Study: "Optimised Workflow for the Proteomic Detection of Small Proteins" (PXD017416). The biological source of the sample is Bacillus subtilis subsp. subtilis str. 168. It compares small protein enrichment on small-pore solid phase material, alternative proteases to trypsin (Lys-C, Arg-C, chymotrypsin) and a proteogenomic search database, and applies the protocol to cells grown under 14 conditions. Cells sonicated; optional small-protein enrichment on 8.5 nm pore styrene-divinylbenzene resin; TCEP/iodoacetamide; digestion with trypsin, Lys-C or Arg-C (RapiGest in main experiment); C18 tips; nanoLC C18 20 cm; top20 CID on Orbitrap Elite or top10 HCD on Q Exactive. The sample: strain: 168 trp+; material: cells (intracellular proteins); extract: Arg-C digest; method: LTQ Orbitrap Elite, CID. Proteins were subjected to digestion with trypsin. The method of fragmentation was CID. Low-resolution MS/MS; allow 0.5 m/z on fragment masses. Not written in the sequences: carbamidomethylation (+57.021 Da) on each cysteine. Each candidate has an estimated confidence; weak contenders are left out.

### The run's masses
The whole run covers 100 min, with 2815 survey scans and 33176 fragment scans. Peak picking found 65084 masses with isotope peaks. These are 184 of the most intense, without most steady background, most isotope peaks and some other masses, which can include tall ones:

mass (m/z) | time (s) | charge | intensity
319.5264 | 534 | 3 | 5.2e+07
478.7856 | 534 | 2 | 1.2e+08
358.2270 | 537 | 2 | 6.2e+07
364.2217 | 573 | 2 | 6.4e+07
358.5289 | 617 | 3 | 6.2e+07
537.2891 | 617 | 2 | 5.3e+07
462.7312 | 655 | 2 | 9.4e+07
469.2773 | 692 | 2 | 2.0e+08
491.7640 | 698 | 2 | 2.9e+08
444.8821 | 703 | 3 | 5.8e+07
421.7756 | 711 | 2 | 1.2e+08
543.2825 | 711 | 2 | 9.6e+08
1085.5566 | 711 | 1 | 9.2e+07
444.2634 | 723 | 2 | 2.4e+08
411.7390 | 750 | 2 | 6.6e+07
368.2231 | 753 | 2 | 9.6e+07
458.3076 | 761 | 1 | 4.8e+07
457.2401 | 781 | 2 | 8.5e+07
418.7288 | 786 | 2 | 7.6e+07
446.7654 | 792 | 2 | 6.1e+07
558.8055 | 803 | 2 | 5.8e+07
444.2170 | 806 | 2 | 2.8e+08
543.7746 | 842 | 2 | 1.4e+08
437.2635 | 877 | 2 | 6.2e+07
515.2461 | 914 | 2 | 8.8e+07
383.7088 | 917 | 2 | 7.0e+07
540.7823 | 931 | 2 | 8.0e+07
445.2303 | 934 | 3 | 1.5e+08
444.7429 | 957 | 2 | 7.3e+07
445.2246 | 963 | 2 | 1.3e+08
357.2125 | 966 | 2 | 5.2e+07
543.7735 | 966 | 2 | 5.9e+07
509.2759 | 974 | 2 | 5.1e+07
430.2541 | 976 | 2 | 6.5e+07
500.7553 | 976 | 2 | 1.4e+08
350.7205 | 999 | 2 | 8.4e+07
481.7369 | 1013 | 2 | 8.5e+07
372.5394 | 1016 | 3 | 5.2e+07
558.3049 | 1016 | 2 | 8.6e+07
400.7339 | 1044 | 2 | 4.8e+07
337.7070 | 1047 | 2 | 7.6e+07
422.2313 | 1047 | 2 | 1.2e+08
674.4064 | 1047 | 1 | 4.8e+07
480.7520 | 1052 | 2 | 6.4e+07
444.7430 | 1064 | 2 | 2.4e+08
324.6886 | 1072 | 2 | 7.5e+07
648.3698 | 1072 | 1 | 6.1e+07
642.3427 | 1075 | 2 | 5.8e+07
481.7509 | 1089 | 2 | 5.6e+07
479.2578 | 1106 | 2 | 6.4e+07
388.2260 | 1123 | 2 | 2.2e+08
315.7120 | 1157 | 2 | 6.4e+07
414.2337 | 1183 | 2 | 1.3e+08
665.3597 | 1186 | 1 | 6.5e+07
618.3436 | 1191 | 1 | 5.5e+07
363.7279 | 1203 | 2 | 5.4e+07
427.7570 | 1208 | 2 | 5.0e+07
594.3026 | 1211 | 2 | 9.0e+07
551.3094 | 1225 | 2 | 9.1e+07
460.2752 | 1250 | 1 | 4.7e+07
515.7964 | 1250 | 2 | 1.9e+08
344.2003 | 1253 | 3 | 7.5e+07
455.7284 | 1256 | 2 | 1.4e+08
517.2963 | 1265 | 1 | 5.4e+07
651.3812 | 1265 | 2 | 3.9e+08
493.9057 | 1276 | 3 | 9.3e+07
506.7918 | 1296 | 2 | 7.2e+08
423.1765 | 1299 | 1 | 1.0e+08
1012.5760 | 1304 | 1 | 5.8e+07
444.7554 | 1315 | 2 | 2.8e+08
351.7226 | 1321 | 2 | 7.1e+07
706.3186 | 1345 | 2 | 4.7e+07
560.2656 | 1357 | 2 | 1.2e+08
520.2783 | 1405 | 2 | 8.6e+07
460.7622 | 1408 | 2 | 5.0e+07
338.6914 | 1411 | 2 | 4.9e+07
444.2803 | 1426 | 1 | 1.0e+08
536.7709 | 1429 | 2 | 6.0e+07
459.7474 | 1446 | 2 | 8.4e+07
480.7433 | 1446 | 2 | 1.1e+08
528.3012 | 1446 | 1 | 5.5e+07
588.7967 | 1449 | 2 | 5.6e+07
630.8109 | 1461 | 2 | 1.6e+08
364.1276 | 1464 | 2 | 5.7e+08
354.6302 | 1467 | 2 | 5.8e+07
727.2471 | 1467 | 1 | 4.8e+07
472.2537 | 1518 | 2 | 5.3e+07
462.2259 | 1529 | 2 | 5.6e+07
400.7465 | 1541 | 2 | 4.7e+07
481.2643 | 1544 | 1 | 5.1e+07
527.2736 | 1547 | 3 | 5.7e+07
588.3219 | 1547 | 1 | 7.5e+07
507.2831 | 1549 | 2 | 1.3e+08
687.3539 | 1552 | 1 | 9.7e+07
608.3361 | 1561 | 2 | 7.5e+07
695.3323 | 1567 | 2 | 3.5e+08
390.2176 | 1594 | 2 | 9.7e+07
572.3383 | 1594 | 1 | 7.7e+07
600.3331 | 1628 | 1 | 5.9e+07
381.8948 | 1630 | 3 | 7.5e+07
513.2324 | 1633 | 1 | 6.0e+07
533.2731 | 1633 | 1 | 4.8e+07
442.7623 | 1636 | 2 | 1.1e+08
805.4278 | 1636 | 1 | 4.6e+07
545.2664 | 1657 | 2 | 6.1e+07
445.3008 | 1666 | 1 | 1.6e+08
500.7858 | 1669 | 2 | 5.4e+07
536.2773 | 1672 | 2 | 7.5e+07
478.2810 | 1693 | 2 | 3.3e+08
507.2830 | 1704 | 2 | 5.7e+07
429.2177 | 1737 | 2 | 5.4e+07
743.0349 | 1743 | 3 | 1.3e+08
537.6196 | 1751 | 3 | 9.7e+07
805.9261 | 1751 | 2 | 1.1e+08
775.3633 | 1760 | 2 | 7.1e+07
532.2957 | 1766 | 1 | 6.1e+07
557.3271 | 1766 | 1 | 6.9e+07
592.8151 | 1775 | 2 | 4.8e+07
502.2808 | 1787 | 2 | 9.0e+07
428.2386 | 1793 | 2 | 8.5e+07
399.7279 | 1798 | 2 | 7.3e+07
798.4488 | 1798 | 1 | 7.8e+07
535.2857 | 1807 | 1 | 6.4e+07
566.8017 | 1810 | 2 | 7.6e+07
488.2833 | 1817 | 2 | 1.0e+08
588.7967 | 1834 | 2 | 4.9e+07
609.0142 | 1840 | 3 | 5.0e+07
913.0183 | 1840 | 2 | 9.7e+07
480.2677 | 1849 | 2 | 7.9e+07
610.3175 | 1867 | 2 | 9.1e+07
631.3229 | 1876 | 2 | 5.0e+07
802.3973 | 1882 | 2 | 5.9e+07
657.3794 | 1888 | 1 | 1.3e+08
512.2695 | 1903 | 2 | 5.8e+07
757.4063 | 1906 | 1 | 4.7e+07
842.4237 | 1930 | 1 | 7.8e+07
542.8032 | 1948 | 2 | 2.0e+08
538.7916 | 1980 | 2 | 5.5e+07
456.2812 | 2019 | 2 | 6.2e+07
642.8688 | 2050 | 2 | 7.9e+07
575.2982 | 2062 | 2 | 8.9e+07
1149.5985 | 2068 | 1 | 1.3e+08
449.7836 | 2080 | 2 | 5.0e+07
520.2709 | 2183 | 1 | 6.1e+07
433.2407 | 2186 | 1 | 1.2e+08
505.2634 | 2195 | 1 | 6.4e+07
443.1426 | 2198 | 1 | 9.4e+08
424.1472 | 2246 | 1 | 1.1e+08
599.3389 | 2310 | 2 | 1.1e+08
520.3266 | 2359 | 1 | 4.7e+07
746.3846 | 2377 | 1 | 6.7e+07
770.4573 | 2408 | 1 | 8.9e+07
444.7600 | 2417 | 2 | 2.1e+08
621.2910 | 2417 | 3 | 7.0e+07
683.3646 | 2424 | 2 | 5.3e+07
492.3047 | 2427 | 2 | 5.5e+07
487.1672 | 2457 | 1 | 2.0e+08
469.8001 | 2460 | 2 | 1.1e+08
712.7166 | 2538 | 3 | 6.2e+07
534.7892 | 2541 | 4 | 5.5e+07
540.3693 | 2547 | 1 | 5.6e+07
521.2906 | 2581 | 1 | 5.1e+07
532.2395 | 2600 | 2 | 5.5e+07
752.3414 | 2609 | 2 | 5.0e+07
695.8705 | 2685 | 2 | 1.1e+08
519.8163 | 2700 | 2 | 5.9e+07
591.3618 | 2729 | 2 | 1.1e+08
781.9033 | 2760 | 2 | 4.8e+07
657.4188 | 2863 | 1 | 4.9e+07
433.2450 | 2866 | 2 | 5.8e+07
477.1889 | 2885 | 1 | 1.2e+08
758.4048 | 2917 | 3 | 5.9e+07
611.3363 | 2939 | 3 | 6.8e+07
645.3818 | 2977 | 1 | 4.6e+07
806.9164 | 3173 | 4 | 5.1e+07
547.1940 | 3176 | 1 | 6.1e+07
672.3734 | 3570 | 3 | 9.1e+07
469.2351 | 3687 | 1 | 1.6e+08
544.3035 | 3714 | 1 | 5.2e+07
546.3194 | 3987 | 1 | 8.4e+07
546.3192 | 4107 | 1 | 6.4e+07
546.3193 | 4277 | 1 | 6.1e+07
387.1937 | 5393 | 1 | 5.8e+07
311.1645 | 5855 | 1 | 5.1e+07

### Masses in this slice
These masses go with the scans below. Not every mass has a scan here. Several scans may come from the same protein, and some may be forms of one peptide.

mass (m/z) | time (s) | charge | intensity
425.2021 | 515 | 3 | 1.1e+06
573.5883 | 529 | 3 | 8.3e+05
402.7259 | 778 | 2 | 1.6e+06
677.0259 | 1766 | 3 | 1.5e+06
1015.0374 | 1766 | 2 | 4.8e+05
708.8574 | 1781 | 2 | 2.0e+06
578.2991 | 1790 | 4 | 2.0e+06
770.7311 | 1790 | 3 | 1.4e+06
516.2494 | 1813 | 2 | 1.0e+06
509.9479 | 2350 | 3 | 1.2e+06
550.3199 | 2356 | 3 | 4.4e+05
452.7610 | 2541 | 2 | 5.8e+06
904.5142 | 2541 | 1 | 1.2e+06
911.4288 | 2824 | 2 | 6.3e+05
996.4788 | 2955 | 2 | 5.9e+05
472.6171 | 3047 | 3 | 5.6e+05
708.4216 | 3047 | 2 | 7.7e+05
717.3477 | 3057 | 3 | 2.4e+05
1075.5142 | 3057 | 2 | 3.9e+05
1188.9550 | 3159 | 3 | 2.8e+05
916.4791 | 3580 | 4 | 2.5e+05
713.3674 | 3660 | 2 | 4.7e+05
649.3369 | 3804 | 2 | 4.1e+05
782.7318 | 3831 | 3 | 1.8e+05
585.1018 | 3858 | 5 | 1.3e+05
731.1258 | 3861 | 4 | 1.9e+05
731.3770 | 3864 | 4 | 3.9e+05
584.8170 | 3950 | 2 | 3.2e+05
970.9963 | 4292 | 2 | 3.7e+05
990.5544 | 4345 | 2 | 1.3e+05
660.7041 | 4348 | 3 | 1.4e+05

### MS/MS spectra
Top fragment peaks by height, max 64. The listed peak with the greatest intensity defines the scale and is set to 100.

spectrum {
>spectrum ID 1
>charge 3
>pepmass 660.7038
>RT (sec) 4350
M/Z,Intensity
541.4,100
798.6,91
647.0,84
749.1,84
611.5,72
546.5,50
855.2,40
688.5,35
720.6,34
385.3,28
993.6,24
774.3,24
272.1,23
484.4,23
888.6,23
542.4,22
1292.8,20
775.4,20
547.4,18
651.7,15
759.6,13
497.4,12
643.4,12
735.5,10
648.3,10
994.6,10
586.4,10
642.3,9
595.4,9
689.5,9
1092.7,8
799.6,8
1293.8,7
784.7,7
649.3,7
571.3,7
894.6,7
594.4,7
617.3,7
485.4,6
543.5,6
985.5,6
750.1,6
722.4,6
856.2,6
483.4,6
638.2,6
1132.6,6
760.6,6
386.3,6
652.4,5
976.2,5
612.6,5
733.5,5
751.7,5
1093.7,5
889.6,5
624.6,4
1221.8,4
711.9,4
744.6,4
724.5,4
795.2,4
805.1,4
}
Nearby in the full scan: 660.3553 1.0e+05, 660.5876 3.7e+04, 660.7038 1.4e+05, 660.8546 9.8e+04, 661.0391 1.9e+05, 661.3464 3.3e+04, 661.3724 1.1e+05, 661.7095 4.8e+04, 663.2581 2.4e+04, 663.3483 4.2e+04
Interpreted peaks:
272.1	y2
385.3	y3
386.3	y3 iso1
484.4	y4
497.4	b9^2
541.4	y5
542.4	y5 iso1
611.5	b11^2
647.0	b12^2
688.5	y6
689.5	y6 iso1
720.6	b13^2
749.1	b14^2
759.6	y7
760.6	y7 iso1
798.6	b15^2
855.2	b16^2
888.6	y8
889.6	y8 iso1
993.6	b9
994.6	b9 iso1
1092.7	b10
1093.7	b10 iso1
1221.8	b11
1292.8	b12
1293.8	b12 iso1
Leading candidate: LPMPIVENVVEAFGVLPR
Reliability: 99%

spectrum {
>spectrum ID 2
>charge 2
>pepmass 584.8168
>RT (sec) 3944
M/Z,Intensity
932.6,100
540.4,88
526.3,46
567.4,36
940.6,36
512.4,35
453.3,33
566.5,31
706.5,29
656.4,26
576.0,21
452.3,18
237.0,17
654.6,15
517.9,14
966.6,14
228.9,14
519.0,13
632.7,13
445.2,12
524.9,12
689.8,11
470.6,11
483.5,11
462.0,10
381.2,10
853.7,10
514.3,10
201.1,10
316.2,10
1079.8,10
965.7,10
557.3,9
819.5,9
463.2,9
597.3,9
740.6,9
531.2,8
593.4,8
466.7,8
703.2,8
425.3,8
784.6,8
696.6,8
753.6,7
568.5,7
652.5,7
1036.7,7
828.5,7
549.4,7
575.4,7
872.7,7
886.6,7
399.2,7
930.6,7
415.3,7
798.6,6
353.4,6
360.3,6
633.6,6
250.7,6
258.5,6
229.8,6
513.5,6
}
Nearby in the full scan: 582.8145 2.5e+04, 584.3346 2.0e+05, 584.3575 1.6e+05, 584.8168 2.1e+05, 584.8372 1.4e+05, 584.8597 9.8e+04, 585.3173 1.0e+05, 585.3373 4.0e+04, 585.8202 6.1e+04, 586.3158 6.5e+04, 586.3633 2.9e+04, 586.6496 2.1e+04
Interpreted peaks:
201.1	a2
228.9	b2
237.0	y2
316.2	b3
445.2	b4-18
540.4	b9^2
575.4	y5-18
576.0	precursor-18^2
593.4	y5
706.5	y6
819.5	b7
853.7	y7
932.6	b8
940.6	y8
1036.7	y9-17
1079.8	b9
Leading candidate: DISFIDKLFA
Reliability: 99%

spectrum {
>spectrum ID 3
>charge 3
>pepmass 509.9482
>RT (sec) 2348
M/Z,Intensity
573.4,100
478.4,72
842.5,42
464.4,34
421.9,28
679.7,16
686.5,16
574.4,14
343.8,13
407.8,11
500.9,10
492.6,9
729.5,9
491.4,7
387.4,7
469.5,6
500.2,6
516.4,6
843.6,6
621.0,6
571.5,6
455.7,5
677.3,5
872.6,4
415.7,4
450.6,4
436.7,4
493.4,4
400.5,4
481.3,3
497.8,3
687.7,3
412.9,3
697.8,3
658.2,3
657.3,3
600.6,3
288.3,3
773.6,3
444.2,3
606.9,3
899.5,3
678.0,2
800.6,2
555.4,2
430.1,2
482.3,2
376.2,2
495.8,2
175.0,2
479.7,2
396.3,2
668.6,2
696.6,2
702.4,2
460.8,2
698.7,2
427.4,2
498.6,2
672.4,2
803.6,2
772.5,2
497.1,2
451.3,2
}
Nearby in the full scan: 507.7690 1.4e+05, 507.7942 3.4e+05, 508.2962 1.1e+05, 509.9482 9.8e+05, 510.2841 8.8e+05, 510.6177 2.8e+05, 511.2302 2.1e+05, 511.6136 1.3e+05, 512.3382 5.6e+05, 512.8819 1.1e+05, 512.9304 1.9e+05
Interpreted peaks:
288.3	y2
343.8	y6^2
387.4	y3
400.5	y7^2
421.9	b8^2
478.4	b9^2
516.4	y4
555.4	y5-18
571.5	b11^2
573.4	y5
574.4	y5 iso1
621.0	b12^2
679.7	y12^2
686.5	y6
687.7	y6 iso1
729.5	b7
842.5	b8
843.6	b8 iso1
Leading candidate: GIGRSEELIGEVLR
Reliability: 90%

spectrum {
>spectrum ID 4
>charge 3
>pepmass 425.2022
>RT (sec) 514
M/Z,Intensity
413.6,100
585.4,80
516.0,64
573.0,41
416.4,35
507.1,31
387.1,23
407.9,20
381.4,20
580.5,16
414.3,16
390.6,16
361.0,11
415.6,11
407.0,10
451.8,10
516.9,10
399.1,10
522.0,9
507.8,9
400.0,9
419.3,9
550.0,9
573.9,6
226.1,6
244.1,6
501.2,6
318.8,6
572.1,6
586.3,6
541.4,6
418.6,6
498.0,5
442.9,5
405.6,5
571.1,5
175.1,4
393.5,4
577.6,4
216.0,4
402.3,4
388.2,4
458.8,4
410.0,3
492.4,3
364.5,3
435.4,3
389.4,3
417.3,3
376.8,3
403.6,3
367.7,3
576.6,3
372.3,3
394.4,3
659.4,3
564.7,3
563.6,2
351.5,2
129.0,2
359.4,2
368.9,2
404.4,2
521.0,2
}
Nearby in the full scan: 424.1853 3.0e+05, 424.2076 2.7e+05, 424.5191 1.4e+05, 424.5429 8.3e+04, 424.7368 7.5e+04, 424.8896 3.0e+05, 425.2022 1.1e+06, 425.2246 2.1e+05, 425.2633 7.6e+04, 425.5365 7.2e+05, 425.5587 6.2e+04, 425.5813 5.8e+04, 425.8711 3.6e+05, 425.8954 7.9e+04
Interpreted peaks:
175.1	y1
244.1	b2
361.0	y3
387.1	y6^2 or y9^3
419.3	precursor-18^3
451.8	y7^2
501.2	b4
516.0	y8^2
580.5	y9^2
Leading candidate: NEQEHFKGER
Reliability: 99%

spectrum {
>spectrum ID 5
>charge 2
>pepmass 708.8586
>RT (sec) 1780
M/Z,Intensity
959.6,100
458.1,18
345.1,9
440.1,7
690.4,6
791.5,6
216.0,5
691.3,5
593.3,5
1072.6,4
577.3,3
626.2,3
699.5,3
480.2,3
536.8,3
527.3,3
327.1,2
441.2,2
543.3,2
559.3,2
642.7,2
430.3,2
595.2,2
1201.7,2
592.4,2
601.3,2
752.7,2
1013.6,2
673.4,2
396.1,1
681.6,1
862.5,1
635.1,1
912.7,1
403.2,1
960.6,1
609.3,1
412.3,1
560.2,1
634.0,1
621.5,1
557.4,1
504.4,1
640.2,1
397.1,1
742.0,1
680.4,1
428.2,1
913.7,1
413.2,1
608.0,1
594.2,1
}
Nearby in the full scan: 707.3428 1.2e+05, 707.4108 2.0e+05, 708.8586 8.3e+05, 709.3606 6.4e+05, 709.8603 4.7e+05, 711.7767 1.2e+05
Interpreted peaks:
216.0	b2
327.1	b3-18
345.1	b3
440.1	b4-18
458.1	b4
480.2	y8^2
527.3	a5
536.8	y9^2
577.3	y4-18
626.2	b6
791.5	y6
959.6	y8
960.6	y8 iso1
1072.6	y9
Leading candidate: NTEIPAPVQYER
Reliability: 99%

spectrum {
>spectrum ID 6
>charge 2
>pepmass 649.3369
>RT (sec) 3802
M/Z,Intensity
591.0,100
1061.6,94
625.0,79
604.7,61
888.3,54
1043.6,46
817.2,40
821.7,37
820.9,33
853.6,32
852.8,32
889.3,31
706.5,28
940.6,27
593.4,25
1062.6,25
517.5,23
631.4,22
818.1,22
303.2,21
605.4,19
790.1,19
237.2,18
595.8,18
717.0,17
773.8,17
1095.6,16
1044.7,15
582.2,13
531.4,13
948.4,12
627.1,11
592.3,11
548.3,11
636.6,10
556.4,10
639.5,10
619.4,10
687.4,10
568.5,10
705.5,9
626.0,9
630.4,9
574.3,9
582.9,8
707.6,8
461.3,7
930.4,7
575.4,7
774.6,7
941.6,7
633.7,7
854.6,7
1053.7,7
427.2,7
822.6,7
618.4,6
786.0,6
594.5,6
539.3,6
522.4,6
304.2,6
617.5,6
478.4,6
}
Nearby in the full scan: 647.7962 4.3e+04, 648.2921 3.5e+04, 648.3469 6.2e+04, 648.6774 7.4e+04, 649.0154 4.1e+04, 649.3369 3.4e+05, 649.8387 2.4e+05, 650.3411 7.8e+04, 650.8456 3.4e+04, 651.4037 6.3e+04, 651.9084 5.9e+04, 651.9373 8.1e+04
Relative to scan 2, this peptide measures about 129.04 Da heavier. Recurring here: that scan's y2, y5, y6, y7 and y8. Shifted by that mass: scan 2's b7 to 948.4 (b8 here), b8 to 1061.6 (b9 here).
Interpreted peaks:
237.2	y2
427.2	b4-18
461.3	y4-17
478.4	y4
531.4	b9^2
574.3	b5-18
592.3	b5
593.4	y5
594.5	y5 iso1
687.4	b6-18
705.5	b6
706.5	y6
707.6	y6 iso1
853.6	y7
854.6	y7 iso1
940.6	y8
941.6	y8 iso1
948.4	b8
1043.6	b9-18
1044.7	b9-18 iso1
1053.7	y9
1061.6	b9
1062.6	b9 iso1
Leading candidate: EDISFIDKLFA
Reliability: 99%

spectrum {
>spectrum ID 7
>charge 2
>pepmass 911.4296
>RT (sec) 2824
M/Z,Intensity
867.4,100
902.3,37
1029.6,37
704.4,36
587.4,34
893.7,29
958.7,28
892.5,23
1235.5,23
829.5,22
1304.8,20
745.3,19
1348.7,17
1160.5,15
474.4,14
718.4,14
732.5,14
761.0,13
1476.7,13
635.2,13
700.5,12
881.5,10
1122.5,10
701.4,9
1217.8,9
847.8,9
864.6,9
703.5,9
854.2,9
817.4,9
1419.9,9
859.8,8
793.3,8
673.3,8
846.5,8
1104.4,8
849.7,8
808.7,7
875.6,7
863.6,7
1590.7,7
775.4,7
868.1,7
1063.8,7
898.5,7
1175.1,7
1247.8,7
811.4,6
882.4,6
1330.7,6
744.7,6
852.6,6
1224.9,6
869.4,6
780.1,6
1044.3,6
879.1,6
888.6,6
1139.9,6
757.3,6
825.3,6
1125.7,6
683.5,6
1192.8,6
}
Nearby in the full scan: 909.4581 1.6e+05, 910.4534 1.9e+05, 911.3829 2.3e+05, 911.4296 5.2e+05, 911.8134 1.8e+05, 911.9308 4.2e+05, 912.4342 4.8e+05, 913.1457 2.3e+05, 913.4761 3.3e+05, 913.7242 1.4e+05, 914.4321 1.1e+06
Interpreted peaks:
474.4	y4
587.4	y5
683.5	y6-17
700.5	y6
761.0	y14^2
775.4	b8-18
793.3	b8
817.4	y15^2
829.5	y7
846.5	b9-18
864.6	b9
902.3	precursor-18^2
958.7	y8
1029.6	y9
1104.4	b11-18
1122.5	b11
1160.5	y10
1235.5	b12
1247.8	y11
1304.8	y12
1330.7	b13-18
1348.7	b13
1419.9	y13
1476.7	b14
1590.7	b15
Leading candidate: GMITDGSMAEEILQNGR
Reliability: 99%

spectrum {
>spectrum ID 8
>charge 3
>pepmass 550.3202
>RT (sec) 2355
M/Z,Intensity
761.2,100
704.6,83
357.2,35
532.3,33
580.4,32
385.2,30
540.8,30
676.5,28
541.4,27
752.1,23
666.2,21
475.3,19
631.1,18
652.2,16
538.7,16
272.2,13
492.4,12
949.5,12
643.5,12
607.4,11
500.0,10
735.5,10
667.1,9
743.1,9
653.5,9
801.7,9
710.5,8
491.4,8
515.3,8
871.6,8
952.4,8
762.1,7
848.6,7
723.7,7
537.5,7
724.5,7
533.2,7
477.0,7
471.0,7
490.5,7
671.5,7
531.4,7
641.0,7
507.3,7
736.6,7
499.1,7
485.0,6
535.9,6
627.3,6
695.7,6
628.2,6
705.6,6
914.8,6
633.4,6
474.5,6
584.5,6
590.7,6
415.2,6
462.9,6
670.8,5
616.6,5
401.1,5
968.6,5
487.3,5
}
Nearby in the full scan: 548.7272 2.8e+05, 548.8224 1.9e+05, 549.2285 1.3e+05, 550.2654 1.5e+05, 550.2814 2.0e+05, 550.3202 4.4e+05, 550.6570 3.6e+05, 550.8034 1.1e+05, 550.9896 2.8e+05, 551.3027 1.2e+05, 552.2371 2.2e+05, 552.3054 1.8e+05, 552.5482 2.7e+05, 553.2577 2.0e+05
Interpreted peaks:
475.3	y8^2 or y4-17
490.5	b4
492.4	y4
532.3	y9^2
580.4	y10^2
607.4	y5
631.1	y11^2
704.6	y12^2
735.5	y6
743.1	b13-18^2
752.1	b13^2 or y13-18^2
761.2	y13^2
801.7	b7
848.6	y7
914.8	b8
949.5	y8
Leading candidate: KLFTPITIKDMTLK
Reliability: 90%

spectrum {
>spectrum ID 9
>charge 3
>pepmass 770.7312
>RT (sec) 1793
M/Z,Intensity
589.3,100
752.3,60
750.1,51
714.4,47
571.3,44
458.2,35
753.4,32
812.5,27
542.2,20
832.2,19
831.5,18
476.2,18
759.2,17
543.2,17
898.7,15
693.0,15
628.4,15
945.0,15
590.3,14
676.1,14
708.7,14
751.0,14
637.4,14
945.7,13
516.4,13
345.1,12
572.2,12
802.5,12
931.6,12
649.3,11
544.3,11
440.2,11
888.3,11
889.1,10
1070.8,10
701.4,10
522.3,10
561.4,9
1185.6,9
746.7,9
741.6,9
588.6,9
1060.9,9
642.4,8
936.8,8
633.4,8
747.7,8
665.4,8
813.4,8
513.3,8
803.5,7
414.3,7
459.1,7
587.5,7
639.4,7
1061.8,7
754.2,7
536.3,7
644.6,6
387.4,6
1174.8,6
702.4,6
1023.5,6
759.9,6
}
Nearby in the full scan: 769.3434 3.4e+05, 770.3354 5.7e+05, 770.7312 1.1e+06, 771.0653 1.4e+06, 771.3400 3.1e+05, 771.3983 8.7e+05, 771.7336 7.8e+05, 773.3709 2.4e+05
Interpreted peaks:
387.4	y3
516.4	y4
536.3	b6
649.3	b7
701.4	y6 or y12^2
714.4	y19^3
750.1	y13^2
802.5	y7
803.5	y7 iso1
812.5	b8
813.4	b8 iso1
831.5	y14^2
888.3	y15^2
931.6	y8
945.0	y16^2
1023.5	b10
1070.8	y19^2
1174.8	y10
Leading candidate: AVGGHNLYPNLNEETGKELVR
Reliability: 99%

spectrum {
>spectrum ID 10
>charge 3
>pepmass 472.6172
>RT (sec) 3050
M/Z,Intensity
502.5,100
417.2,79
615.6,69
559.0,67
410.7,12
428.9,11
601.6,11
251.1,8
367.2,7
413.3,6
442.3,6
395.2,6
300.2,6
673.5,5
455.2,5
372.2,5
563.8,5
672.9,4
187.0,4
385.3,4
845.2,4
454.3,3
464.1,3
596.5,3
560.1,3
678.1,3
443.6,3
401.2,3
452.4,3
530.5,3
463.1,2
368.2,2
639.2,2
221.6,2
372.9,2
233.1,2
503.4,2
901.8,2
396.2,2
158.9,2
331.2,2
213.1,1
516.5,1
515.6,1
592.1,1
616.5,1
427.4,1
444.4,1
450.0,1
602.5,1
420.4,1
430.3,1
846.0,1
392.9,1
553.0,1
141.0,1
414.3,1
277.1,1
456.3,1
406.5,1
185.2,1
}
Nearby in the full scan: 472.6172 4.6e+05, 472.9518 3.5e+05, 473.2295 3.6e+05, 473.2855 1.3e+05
Interpreted peaks:
187.0	b2
300.2	b3
372.2	y6^2
385.3	a4
395.2	b4-18
396.2	b4-18 iso1
401.2	y3
410.7	y10^3
413.3	b4
414.3	b4 iso1
428.9	y7^2
502.5	y8^2
530.5	y4
559.0	y9^2
615.6	y10^2
672.9	y11^2
673.5	b6
Leading candidate: ADLIFIGRELLR
Reliability: 99%

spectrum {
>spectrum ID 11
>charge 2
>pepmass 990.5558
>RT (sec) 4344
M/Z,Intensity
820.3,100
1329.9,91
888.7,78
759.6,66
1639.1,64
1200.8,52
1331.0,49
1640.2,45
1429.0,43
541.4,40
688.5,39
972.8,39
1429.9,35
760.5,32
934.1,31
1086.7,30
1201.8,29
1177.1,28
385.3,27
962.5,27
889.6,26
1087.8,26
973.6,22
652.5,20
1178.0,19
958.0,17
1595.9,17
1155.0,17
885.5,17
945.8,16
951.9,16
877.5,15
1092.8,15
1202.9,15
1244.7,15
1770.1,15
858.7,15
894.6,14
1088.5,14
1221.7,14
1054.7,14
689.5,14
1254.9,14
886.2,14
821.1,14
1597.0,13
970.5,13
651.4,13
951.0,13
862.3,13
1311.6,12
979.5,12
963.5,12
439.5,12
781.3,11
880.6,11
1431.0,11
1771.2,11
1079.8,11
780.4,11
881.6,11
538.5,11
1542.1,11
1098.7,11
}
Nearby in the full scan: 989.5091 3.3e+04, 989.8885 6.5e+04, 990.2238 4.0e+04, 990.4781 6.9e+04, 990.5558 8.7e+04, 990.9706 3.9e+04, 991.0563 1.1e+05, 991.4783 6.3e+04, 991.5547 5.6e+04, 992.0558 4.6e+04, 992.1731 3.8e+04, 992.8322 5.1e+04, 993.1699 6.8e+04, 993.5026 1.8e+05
Same neutral mass as scan 1, in a different charge state and at about the same time. The peaks in common include that scan's b10, b11, y3, y5, y6, y7 and y8.
Interpreted peaks:
385.3	y3
541.4	y5
651.4	b6
688.5	y6
689.5	y6 iso1
759.6	y7
760.5	y7 iso1
780.4	b7
820.3	y15^2
877.5	b8-17
885.5	y16^2
888.7	y8
889.6	y8 iso1
894.6	b8
934.1	y17^2
1086.7	y10
1087.8	y10 iso1
1092.8	b10
1200.8	y11
1201.8	y11 iso1
1221.7	b11
1329.9	y12
1331.0	y12 iso1
1429.0	y13
1429.9	y13 iso1
1542.1	y14
1595.9	b15
1597.0	b15 iso1
1639.1	y15
1640.2	y15 iso1
1770.1	y16
1771.2	y16 iso1
Leading candidate: LPMPIVENVVEAFGVLPR
Reliability: 99%

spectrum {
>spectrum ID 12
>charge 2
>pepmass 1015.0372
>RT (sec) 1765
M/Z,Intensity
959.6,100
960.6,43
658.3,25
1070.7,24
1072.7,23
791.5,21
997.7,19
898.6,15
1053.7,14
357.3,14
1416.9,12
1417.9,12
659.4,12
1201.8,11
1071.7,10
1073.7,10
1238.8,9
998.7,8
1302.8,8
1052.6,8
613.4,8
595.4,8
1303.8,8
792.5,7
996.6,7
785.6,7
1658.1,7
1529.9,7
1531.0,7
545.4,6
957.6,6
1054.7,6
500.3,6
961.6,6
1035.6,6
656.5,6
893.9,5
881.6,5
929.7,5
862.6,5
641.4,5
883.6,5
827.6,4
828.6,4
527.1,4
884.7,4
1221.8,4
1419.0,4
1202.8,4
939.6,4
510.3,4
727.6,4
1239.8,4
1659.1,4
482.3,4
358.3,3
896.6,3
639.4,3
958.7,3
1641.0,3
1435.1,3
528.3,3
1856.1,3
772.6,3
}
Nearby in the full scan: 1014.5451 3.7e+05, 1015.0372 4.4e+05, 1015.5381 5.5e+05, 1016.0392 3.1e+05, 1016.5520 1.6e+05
Against scan 5, the neutral mass is about 612.36 Da heavier. The peaks in common include that scan's y6, y8 and y9. Moved by the same mass: that scan's b2 to 828.6 (b8 here), b3 to 957.6 (b9 here), b4 to 1070.7 (b10 here), b6 to 1238.8 (b12 here).
Interpreted peaks:
482.3	b5-18
500.3	b5
613.4	b6
727.6	b7
791.5	y6
792.5	y6 iso1
828.6	b8
862.6	y7
939.6	b9-18
957.6	b9
958.7	b9 iso1
959.6	y8
960.6	y8 iso1
1052.6	b10-18
1053.7	b10-17
1070.7	b10
1071.7	b10 iso1
1072.7	y9
1073.7	y9 iso1
1201.8	y10
1202.8	y10 iso1
1221.8	b12-17
1238.8	b12
1239.8	b12 iso1
1302.8	y11
1303.8	y11 iso1
1416.9	y12
1417.9	y12 iso1
1529.9	y13
1531.0	y13 iso1
1641.0	y14-17
Leading candidate: TAAKQLNTEIPAPVQYER
Reliability: 99%

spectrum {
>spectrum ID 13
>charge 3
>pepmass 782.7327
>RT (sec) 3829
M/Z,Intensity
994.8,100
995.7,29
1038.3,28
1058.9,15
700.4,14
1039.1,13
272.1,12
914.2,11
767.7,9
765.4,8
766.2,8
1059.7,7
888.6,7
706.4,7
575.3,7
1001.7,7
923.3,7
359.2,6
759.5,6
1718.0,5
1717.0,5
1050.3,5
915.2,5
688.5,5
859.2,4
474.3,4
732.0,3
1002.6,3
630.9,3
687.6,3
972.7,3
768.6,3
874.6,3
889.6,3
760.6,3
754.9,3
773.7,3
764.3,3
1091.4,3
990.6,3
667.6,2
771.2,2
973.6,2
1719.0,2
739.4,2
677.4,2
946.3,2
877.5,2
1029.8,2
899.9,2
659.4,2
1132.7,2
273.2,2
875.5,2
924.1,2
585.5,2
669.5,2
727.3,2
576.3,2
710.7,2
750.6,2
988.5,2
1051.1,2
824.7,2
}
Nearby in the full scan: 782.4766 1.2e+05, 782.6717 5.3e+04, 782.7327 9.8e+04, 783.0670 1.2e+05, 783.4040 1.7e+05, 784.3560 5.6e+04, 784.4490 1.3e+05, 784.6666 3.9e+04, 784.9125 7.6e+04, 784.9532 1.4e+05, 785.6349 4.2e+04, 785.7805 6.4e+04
Interpreted peaks:
272.1	y2
359.2	b3
667.6	y11^2
732.0	y12^2
739.4	b13^2
767.7	y13^2
946.3	y16^2
994.8	y17^2
1038.3	b18^2
1058.9	y18^2
Leading candidate: VMQPEDLAEYMVAQLKLDPR
Reliability: 99%

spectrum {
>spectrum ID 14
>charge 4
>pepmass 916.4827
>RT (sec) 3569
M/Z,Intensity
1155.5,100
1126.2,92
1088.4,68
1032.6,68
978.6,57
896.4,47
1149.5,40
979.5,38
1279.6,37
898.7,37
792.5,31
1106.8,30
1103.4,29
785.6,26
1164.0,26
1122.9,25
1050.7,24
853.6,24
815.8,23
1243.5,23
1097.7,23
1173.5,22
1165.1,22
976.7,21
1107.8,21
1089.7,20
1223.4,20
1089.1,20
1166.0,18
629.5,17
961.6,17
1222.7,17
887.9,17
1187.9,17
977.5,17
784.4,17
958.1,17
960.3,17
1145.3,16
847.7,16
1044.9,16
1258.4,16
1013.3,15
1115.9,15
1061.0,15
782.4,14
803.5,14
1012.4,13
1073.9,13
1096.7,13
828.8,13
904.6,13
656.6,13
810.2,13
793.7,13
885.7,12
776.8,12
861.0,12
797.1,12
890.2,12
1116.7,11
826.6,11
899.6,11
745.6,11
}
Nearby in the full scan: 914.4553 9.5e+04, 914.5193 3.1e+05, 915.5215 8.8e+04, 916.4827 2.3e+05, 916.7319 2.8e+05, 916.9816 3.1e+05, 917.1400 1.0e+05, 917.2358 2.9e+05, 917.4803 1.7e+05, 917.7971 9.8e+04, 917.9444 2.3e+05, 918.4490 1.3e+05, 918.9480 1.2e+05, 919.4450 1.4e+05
Interpreted peaks:
629.5	y5
792.5	y6 or b8
961.6	y8-17
978.6	y8
979.5	y8 iso1
1088.4	b30^3
1106.8	y9
1107.8	y9 iso1
1115.9	b21^2
1173.5	b22^2
1222.7	b23^2
1279.6	b24^2
Leading candidate: SIGVSNFSLEQLKEANKDGLVDVLQGEYNLLNR
Reliability: 90%

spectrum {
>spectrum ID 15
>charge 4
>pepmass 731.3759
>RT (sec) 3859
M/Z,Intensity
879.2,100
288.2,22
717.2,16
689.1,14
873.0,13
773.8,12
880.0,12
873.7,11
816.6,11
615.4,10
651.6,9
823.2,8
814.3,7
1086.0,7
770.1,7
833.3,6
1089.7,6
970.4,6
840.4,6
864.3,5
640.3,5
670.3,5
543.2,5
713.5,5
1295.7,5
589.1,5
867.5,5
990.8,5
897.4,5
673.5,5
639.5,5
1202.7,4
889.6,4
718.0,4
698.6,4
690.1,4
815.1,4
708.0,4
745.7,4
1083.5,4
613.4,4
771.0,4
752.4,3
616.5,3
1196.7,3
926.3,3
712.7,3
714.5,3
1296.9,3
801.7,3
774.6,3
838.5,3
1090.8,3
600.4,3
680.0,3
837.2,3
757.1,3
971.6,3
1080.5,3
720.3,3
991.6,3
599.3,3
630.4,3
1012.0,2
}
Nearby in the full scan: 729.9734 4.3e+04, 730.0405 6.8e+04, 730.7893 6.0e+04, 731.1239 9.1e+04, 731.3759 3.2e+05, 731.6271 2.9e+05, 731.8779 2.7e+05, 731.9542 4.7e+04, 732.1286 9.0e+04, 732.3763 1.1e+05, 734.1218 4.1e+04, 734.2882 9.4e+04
Interpreted peaks:
288.2	y2
613.4	b5
615.4	y5
616.5	y5 iso1
651.6	y17^3
689.1	y12^2
717.2	b12^2
745.7	y13^2
752.4	y6
773.8	b13^2
816.6	y21^3
823.2	b14^2
867.5	y7
873.7	b15^2
879.2	b23^3
970.4	b8
971.6	b8 iso1
1083.5	b9
1196.7	b10
1202.7	b21^2
1295.7	b11
1296.9	b11 iso1
Leading candidate: MTDQHLEDLIVHIVTPLVDHPDDIR selected as M+1
Reliability: 80%

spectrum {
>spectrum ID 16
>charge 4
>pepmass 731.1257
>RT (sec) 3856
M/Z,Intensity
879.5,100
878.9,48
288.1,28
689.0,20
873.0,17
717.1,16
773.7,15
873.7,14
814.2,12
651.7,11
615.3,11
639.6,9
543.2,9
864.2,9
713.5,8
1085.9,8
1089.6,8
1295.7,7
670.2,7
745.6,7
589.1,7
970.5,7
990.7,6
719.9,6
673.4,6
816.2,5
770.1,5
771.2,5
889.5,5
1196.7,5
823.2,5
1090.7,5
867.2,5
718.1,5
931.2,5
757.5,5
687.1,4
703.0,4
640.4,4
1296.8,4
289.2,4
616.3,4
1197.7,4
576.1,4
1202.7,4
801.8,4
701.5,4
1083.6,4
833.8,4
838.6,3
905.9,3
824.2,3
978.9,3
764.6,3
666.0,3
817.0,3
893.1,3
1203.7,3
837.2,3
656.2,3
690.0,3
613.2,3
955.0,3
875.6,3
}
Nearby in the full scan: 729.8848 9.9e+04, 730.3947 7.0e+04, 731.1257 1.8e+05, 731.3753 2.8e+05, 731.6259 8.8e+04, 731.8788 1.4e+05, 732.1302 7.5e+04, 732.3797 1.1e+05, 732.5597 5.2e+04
Interpreted peaks:
288.1	y2
543.2	y14^3 or b14-18^3
613.2	b5
615.3	y5
616.3	y5 iso1
639.6	y11^2 or b11-18^2
651.7	y17^3
689.0	y12^2
717.1	b12^2
745.6	y13^2
773.7	b13^2
814.2	y14^2 or b14-18^2
823.2	b14^2
873.0	b23-18^3 or b15^2
878.9	b23^3
970.5	b8
1083.6	b9
1196.7	b10
1197.7	b10 iso1
1202.7	b21^2
1295.7	b11
1296.8	b11 iso1
Leading candidate: MTDQHLEDLIVHIVTPLVDHPDDIR
Reliability: 99%

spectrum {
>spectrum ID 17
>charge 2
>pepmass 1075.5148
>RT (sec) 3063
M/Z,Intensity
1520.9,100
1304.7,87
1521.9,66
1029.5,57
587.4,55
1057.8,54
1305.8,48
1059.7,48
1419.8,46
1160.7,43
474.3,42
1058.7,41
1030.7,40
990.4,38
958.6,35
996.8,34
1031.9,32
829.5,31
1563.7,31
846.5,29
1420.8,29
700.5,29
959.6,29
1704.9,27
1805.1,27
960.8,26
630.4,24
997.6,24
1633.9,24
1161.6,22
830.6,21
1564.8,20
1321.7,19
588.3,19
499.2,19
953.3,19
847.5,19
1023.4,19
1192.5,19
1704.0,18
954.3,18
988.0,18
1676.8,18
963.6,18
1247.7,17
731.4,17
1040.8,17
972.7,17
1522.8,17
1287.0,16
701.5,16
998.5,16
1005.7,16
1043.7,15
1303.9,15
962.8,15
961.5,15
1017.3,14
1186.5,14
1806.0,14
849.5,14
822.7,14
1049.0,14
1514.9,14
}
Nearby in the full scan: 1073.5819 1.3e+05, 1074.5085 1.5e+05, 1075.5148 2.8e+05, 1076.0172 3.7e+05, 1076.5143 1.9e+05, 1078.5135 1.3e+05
Compared with scan 7, the neutral mass is about 328.17 Da heavier. Shared peaks include scan 7's y6, y7, y8, y9, y10, y11, y12 and y13. Shifted by that mass: that scan's b12 to 1563.7 (b16 here), b13 to 1676.8 (b17 here).
Interpreted peaks:
474.3	y4
587.4	y5
588.3	y5 iso1
630.4	b7
700.5	y6
701.5	y6 iso1
731.4	b8
829.5	y7
830.6	y7 iso1
846.5	b9
847.5	b9 iso1
958.6	y8
996.8	y19^2
1029.5	y9
1030.7	y9 iso1
1160.7	y10
1161.6	y10 iso1
1247.7	y11
1304.7	y12
1305.8	y12 iso1
1321.7	b14
1419.8	y13
1420.8	y13 iso1
1520.9	y14
1521.9	y14 iso1
1563.7	b16
1564.8	b16 iso1
1633.9	y15
1676.8	b17
Leading candidate: TGAVGMITDGSMAEEILQNGR
Reliability: 99%

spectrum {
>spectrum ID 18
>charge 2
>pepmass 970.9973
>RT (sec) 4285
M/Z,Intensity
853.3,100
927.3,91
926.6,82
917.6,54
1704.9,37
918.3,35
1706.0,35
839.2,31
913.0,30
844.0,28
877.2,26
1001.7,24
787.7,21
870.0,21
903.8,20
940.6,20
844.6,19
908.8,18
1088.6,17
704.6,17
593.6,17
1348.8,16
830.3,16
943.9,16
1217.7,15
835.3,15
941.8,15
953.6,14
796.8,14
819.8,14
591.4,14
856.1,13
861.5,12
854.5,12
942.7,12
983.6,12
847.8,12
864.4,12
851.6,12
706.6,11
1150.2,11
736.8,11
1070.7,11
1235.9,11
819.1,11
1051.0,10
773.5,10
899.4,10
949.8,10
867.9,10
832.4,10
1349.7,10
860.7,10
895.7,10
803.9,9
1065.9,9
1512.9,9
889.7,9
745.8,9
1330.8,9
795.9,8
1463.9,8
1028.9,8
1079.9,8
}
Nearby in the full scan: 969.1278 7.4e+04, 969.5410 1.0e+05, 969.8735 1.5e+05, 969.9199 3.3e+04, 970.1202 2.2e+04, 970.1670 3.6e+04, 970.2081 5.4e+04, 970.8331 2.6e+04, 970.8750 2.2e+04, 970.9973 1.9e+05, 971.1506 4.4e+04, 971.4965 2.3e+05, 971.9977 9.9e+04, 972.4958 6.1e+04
Compared with scan 6, the neutral mass is about 643.32 Da heavier. Recurring here: scan 6's y6 and y8. Shifted by that mass, divided by the ion's charge: that scan's b6 to 1348.8 (b12 here), b9 to 1704.9 (b15 here), b9^2 to 853.3 (b15^2 here).
Interpreted peaks:
706.6	y6
773.5	b7
853.3	b15^2
917.6	b16-18^2
926.6	b16^2
940.6	y8
983.6	b9-18
1088.6	b10
1217.7	b11-18
1330.8	b12-18
1348.8	b12
1349.7	b12 iso1
1463.9	b13
1512.9	y13
1704.9	b15
1706.0	b15 iso1
Leading candidate: DVTLSQEDISFIDKLFA
Reliability: 99%

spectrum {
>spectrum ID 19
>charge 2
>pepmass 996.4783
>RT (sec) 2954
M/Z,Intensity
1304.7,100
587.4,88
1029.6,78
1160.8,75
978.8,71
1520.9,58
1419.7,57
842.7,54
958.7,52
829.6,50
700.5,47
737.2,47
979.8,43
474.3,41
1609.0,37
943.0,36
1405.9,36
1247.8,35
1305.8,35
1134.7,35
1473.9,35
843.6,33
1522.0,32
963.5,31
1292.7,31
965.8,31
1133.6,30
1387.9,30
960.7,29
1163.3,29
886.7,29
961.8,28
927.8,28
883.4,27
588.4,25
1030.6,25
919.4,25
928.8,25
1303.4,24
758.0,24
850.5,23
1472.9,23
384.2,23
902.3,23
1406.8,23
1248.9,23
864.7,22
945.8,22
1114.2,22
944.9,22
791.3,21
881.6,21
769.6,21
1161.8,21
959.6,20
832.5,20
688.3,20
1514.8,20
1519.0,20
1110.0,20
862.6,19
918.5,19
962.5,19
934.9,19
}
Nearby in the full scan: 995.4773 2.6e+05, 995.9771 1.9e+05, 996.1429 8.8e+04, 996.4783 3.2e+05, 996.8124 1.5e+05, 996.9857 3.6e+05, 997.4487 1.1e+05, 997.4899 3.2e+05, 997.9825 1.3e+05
Against scan 17, the neutral mass is about 158.07 Da lighter. The peaks in common include that scan's y7, y8, y9, y10, y11, y12, y13 and y14. Shifted by that mass: scan 17's b16 to 1405.9 (b14 here).
Interpreted peaks:
474.3	y4
587.4	y5
588.4	y5 iso1
700.5	y6
829.6	y7
832.5	b9
883.4	y16^2
958.7	y8
959.6	y8 iso1
963.5	b10
1029.6	y9
1030.6	y9 iso1
1160.8	y10
1161.8	y10 iso1
1247.8	y11
1248.9	y11 iso1
1292.7	b13
1304.7	y12
1305.8	y12 iso1
1405.9	b14
1406.8	b14 iso1
1419.7	y13
1520.9	y14
1522.0	y14 iso1
Leading candidate: AVGMITDGSMAEEILQNGR
Reliability: 99%

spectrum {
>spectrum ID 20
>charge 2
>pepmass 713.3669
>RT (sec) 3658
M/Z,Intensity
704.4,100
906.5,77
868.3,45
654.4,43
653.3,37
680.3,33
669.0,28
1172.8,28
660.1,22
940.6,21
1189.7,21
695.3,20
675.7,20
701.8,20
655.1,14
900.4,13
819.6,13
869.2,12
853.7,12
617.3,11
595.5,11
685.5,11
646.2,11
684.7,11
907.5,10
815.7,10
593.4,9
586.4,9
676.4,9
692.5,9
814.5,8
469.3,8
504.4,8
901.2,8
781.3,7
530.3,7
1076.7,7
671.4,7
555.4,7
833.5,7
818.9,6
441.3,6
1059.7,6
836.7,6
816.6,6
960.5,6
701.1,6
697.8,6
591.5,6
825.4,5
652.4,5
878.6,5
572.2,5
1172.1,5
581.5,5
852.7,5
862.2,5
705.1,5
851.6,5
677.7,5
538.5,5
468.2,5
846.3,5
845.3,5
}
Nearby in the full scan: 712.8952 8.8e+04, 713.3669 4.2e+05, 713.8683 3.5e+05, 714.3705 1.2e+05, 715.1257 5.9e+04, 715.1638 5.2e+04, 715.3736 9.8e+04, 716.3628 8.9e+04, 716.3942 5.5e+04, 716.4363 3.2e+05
Against scan 6, the neutral mass is about 128.06 Da heavier. Recurring here: that scan's y5, y7 and y8. Moved by the same mass, divided by the ion's charge: that scan's b6 to 833.5 (b7 here), b8 to 1076.7 (b9 here), b9 to 1189.7 (b10 here), b9^2 to 595.5 (b10^2 here).
Interpreted peaks:
468.2	b4-18
469.3	b4-17
555.4	b5-18
593.4	y5
595.5	b10^2
669.0	b11^2
704.4	precursor-18^2
833.5	b7
853.7	y7
940.6	y8
1059.7	b9-17
1076.7	b9
1172.8	b10-17
1189.7	b10
Leading candidate: QEDISFIDKLFA
Reliability: 99%

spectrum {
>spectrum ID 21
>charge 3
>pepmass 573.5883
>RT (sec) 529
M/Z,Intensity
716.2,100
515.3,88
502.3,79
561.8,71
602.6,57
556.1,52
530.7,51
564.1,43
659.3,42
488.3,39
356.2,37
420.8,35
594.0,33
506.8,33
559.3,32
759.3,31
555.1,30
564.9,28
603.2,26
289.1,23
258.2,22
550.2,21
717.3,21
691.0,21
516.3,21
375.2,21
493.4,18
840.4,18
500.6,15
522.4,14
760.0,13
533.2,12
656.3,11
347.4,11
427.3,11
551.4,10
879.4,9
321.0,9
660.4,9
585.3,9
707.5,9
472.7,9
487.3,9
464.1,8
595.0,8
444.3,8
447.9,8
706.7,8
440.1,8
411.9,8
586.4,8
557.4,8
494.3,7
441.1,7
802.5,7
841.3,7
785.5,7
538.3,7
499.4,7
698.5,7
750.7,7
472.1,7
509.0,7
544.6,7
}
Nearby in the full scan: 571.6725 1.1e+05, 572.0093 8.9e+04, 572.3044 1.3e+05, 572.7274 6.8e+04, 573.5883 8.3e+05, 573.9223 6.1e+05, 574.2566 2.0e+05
Interpreted peaks:
258.2	y4^2
289.1	y2
356.2	b6^2
420.8	b7^2
440.1	y8^2
493.4	b8-18^2
502.3	b8^2
506.8	y13^3
515.3	y4
516.3	y4 iso1
530.7	b9^2
550.2	b10-18^2
559.3	b10^2
585.3	y5-17
602.6	b11^2
659.3	y6
660.4	y6 iso1
691.0	y12^2
716.2	y7 or b13^2
759.3	y13^2
840.4	b7
841.3	b7 iso1
879.4	y8
Leading candidate: SNHRTDEYGGSPENR
Reliability: 99%

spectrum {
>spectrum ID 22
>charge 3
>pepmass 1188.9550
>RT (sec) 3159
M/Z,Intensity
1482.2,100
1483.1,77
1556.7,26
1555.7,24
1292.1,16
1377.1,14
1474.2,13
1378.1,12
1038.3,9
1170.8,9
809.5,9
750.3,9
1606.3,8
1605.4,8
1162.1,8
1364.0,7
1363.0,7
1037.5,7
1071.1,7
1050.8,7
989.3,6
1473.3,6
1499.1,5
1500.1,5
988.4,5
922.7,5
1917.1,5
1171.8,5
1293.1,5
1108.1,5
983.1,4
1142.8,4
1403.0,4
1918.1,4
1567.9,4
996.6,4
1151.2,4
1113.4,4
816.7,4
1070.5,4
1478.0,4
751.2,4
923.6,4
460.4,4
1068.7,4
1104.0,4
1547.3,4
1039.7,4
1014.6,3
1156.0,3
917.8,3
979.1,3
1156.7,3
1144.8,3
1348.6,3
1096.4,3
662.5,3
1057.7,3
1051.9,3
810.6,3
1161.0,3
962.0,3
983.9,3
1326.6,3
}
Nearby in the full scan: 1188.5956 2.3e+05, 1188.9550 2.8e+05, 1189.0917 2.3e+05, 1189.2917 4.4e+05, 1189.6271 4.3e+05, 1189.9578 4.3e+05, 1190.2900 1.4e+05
Interpreted peaks:
750.3	y13^2
1156.7	y10-18
1292.1	y24^2
1326.6	b13
1377.1	y26^2
1482.2	y28^2
1555.7	y29^2
Leading candidate: DLQVFPIGLGTNAVGGHNLYPNLNEETGKELVR
Reliability: 90%

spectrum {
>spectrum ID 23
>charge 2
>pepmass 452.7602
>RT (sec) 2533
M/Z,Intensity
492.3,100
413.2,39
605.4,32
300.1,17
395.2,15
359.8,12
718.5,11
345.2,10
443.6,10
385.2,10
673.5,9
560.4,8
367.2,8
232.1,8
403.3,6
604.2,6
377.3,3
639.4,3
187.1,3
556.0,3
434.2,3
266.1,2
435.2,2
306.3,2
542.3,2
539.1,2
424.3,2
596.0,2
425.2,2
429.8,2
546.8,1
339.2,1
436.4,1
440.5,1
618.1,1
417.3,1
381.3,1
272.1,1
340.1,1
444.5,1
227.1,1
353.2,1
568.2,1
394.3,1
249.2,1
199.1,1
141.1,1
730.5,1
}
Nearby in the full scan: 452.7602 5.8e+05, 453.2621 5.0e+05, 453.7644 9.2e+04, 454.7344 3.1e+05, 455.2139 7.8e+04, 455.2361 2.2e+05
Relative to scan 10, this peptide measures about 511.32 Da lighter. Shared peaks include scan 10's b2, b3, b4 and b6. Shifted by that mass, divided by the ion's charge: scan 10's y10^2 to 359.8 (y6^2 here).
Interpreted peaks:
187.1	b2
232.1	y2
300.1	b3
345.2	y3
359.8	y6^2
385.2	a4
395.2	b4-18
413.2	b4
443.6	precursor-18^2
492.3	y4
560.4	b5
605.4	y5
673.5	b6
718.5	y6
Leading candidate: ADLIFIGR
Reliability: 90%

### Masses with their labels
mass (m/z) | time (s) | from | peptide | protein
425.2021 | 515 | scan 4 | NEQEHFKGER | iolS
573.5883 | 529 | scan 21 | SNHRTDEYGGSPENR | namA
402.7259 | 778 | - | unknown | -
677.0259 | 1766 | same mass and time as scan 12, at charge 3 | TAAKQLNTEIPAPVQYER | namA
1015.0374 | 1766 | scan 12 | TAAKQLNTEIPAPVQYER | namA
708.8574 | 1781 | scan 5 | NTEIPAPVQYER | namA
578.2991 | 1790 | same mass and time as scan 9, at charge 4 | AVGGHNLYPNLNEETGKELVR | iolS
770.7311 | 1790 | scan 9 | AVGGHNLYPNLNEETGKELVR | iolS
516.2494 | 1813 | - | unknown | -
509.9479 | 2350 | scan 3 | GIGRSEELIGEVLR | iolS
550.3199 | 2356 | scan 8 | KLFTPITIKDMTLK | namA
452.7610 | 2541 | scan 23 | ADLIFIGR | namA
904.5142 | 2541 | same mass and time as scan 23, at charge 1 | ADLIFIGR | namA
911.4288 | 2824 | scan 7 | GMITDGSMAEEILQNGR | namA
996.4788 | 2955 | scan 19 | AVGMITDGSMAEEILQNGR | namA
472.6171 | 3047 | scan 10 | ADLIFIGRELLR | namA
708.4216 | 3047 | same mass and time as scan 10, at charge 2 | ADLIFIGRELLR | namA
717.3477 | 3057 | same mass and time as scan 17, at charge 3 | TGAVGMITDGSMAEEILQNGR | namA
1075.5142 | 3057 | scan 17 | TGAVGMITDGSMAEEILQNGR | namA
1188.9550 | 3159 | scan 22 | DLQVFPIGLGTNAVGGHNLYPNLNEETGKELVR | iolS
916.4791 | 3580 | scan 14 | SIGVSNFSLEQLKEANKDGLVDVLQGEYNLLNR | iolS
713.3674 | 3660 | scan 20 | QEDISFIDKLFA | iolS
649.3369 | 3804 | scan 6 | EDISFIDKLFA | iolS
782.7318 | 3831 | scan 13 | VMQPEDLAEYMVAQLKLDPR | yoxD
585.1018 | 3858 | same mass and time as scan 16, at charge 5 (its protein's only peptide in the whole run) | MTDQHLEDLIVHIVTPLVDHPDDIR | khpA (rests on one peptide)
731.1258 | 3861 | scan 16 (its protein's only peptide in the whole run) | MTDQHLEDLIVHIVTPLVDHPDDIR | khpA (rests on one peptide)
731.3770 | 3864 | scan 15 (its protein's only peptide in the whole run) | MTDQHLEDLIVHIVTPLVDHPDDIR selected as M+1 (uncertain) | khpA, if the peptide is right (rests on one peptide)
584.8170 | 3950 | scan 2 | DISFIDKLFA | iolS
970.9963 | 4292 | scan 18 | DVTLSQEDISFIDKLFA | iolS
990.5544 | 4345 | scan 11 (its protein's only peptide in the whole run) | LPMPIVENVVEAFGVLPR | disA (rests on one peptide)
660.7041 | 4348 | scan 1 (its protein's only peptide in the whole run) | LPMPIVENVVEAFGVLPR | disA (rests on one peptide)

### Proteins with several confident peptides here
- Scans 2, 3, 4, 6, 9, 14, 18, 20 and 22: 9 peptides of Aldo-keto reductase IolS (iolS, P46336). These scans cover residues 10-42, 59-72, 151-183, 228-237 and 294-310 of its 310 residues.
- Scans 5, 7, 8, 10, 12, 17, 19, 21 and 23: 9 peptides of NADPH dehydrogenase (namA, P54550). These scans cover residues 4-17, 179-193, 280-312 and 319-336 of its 338 residues.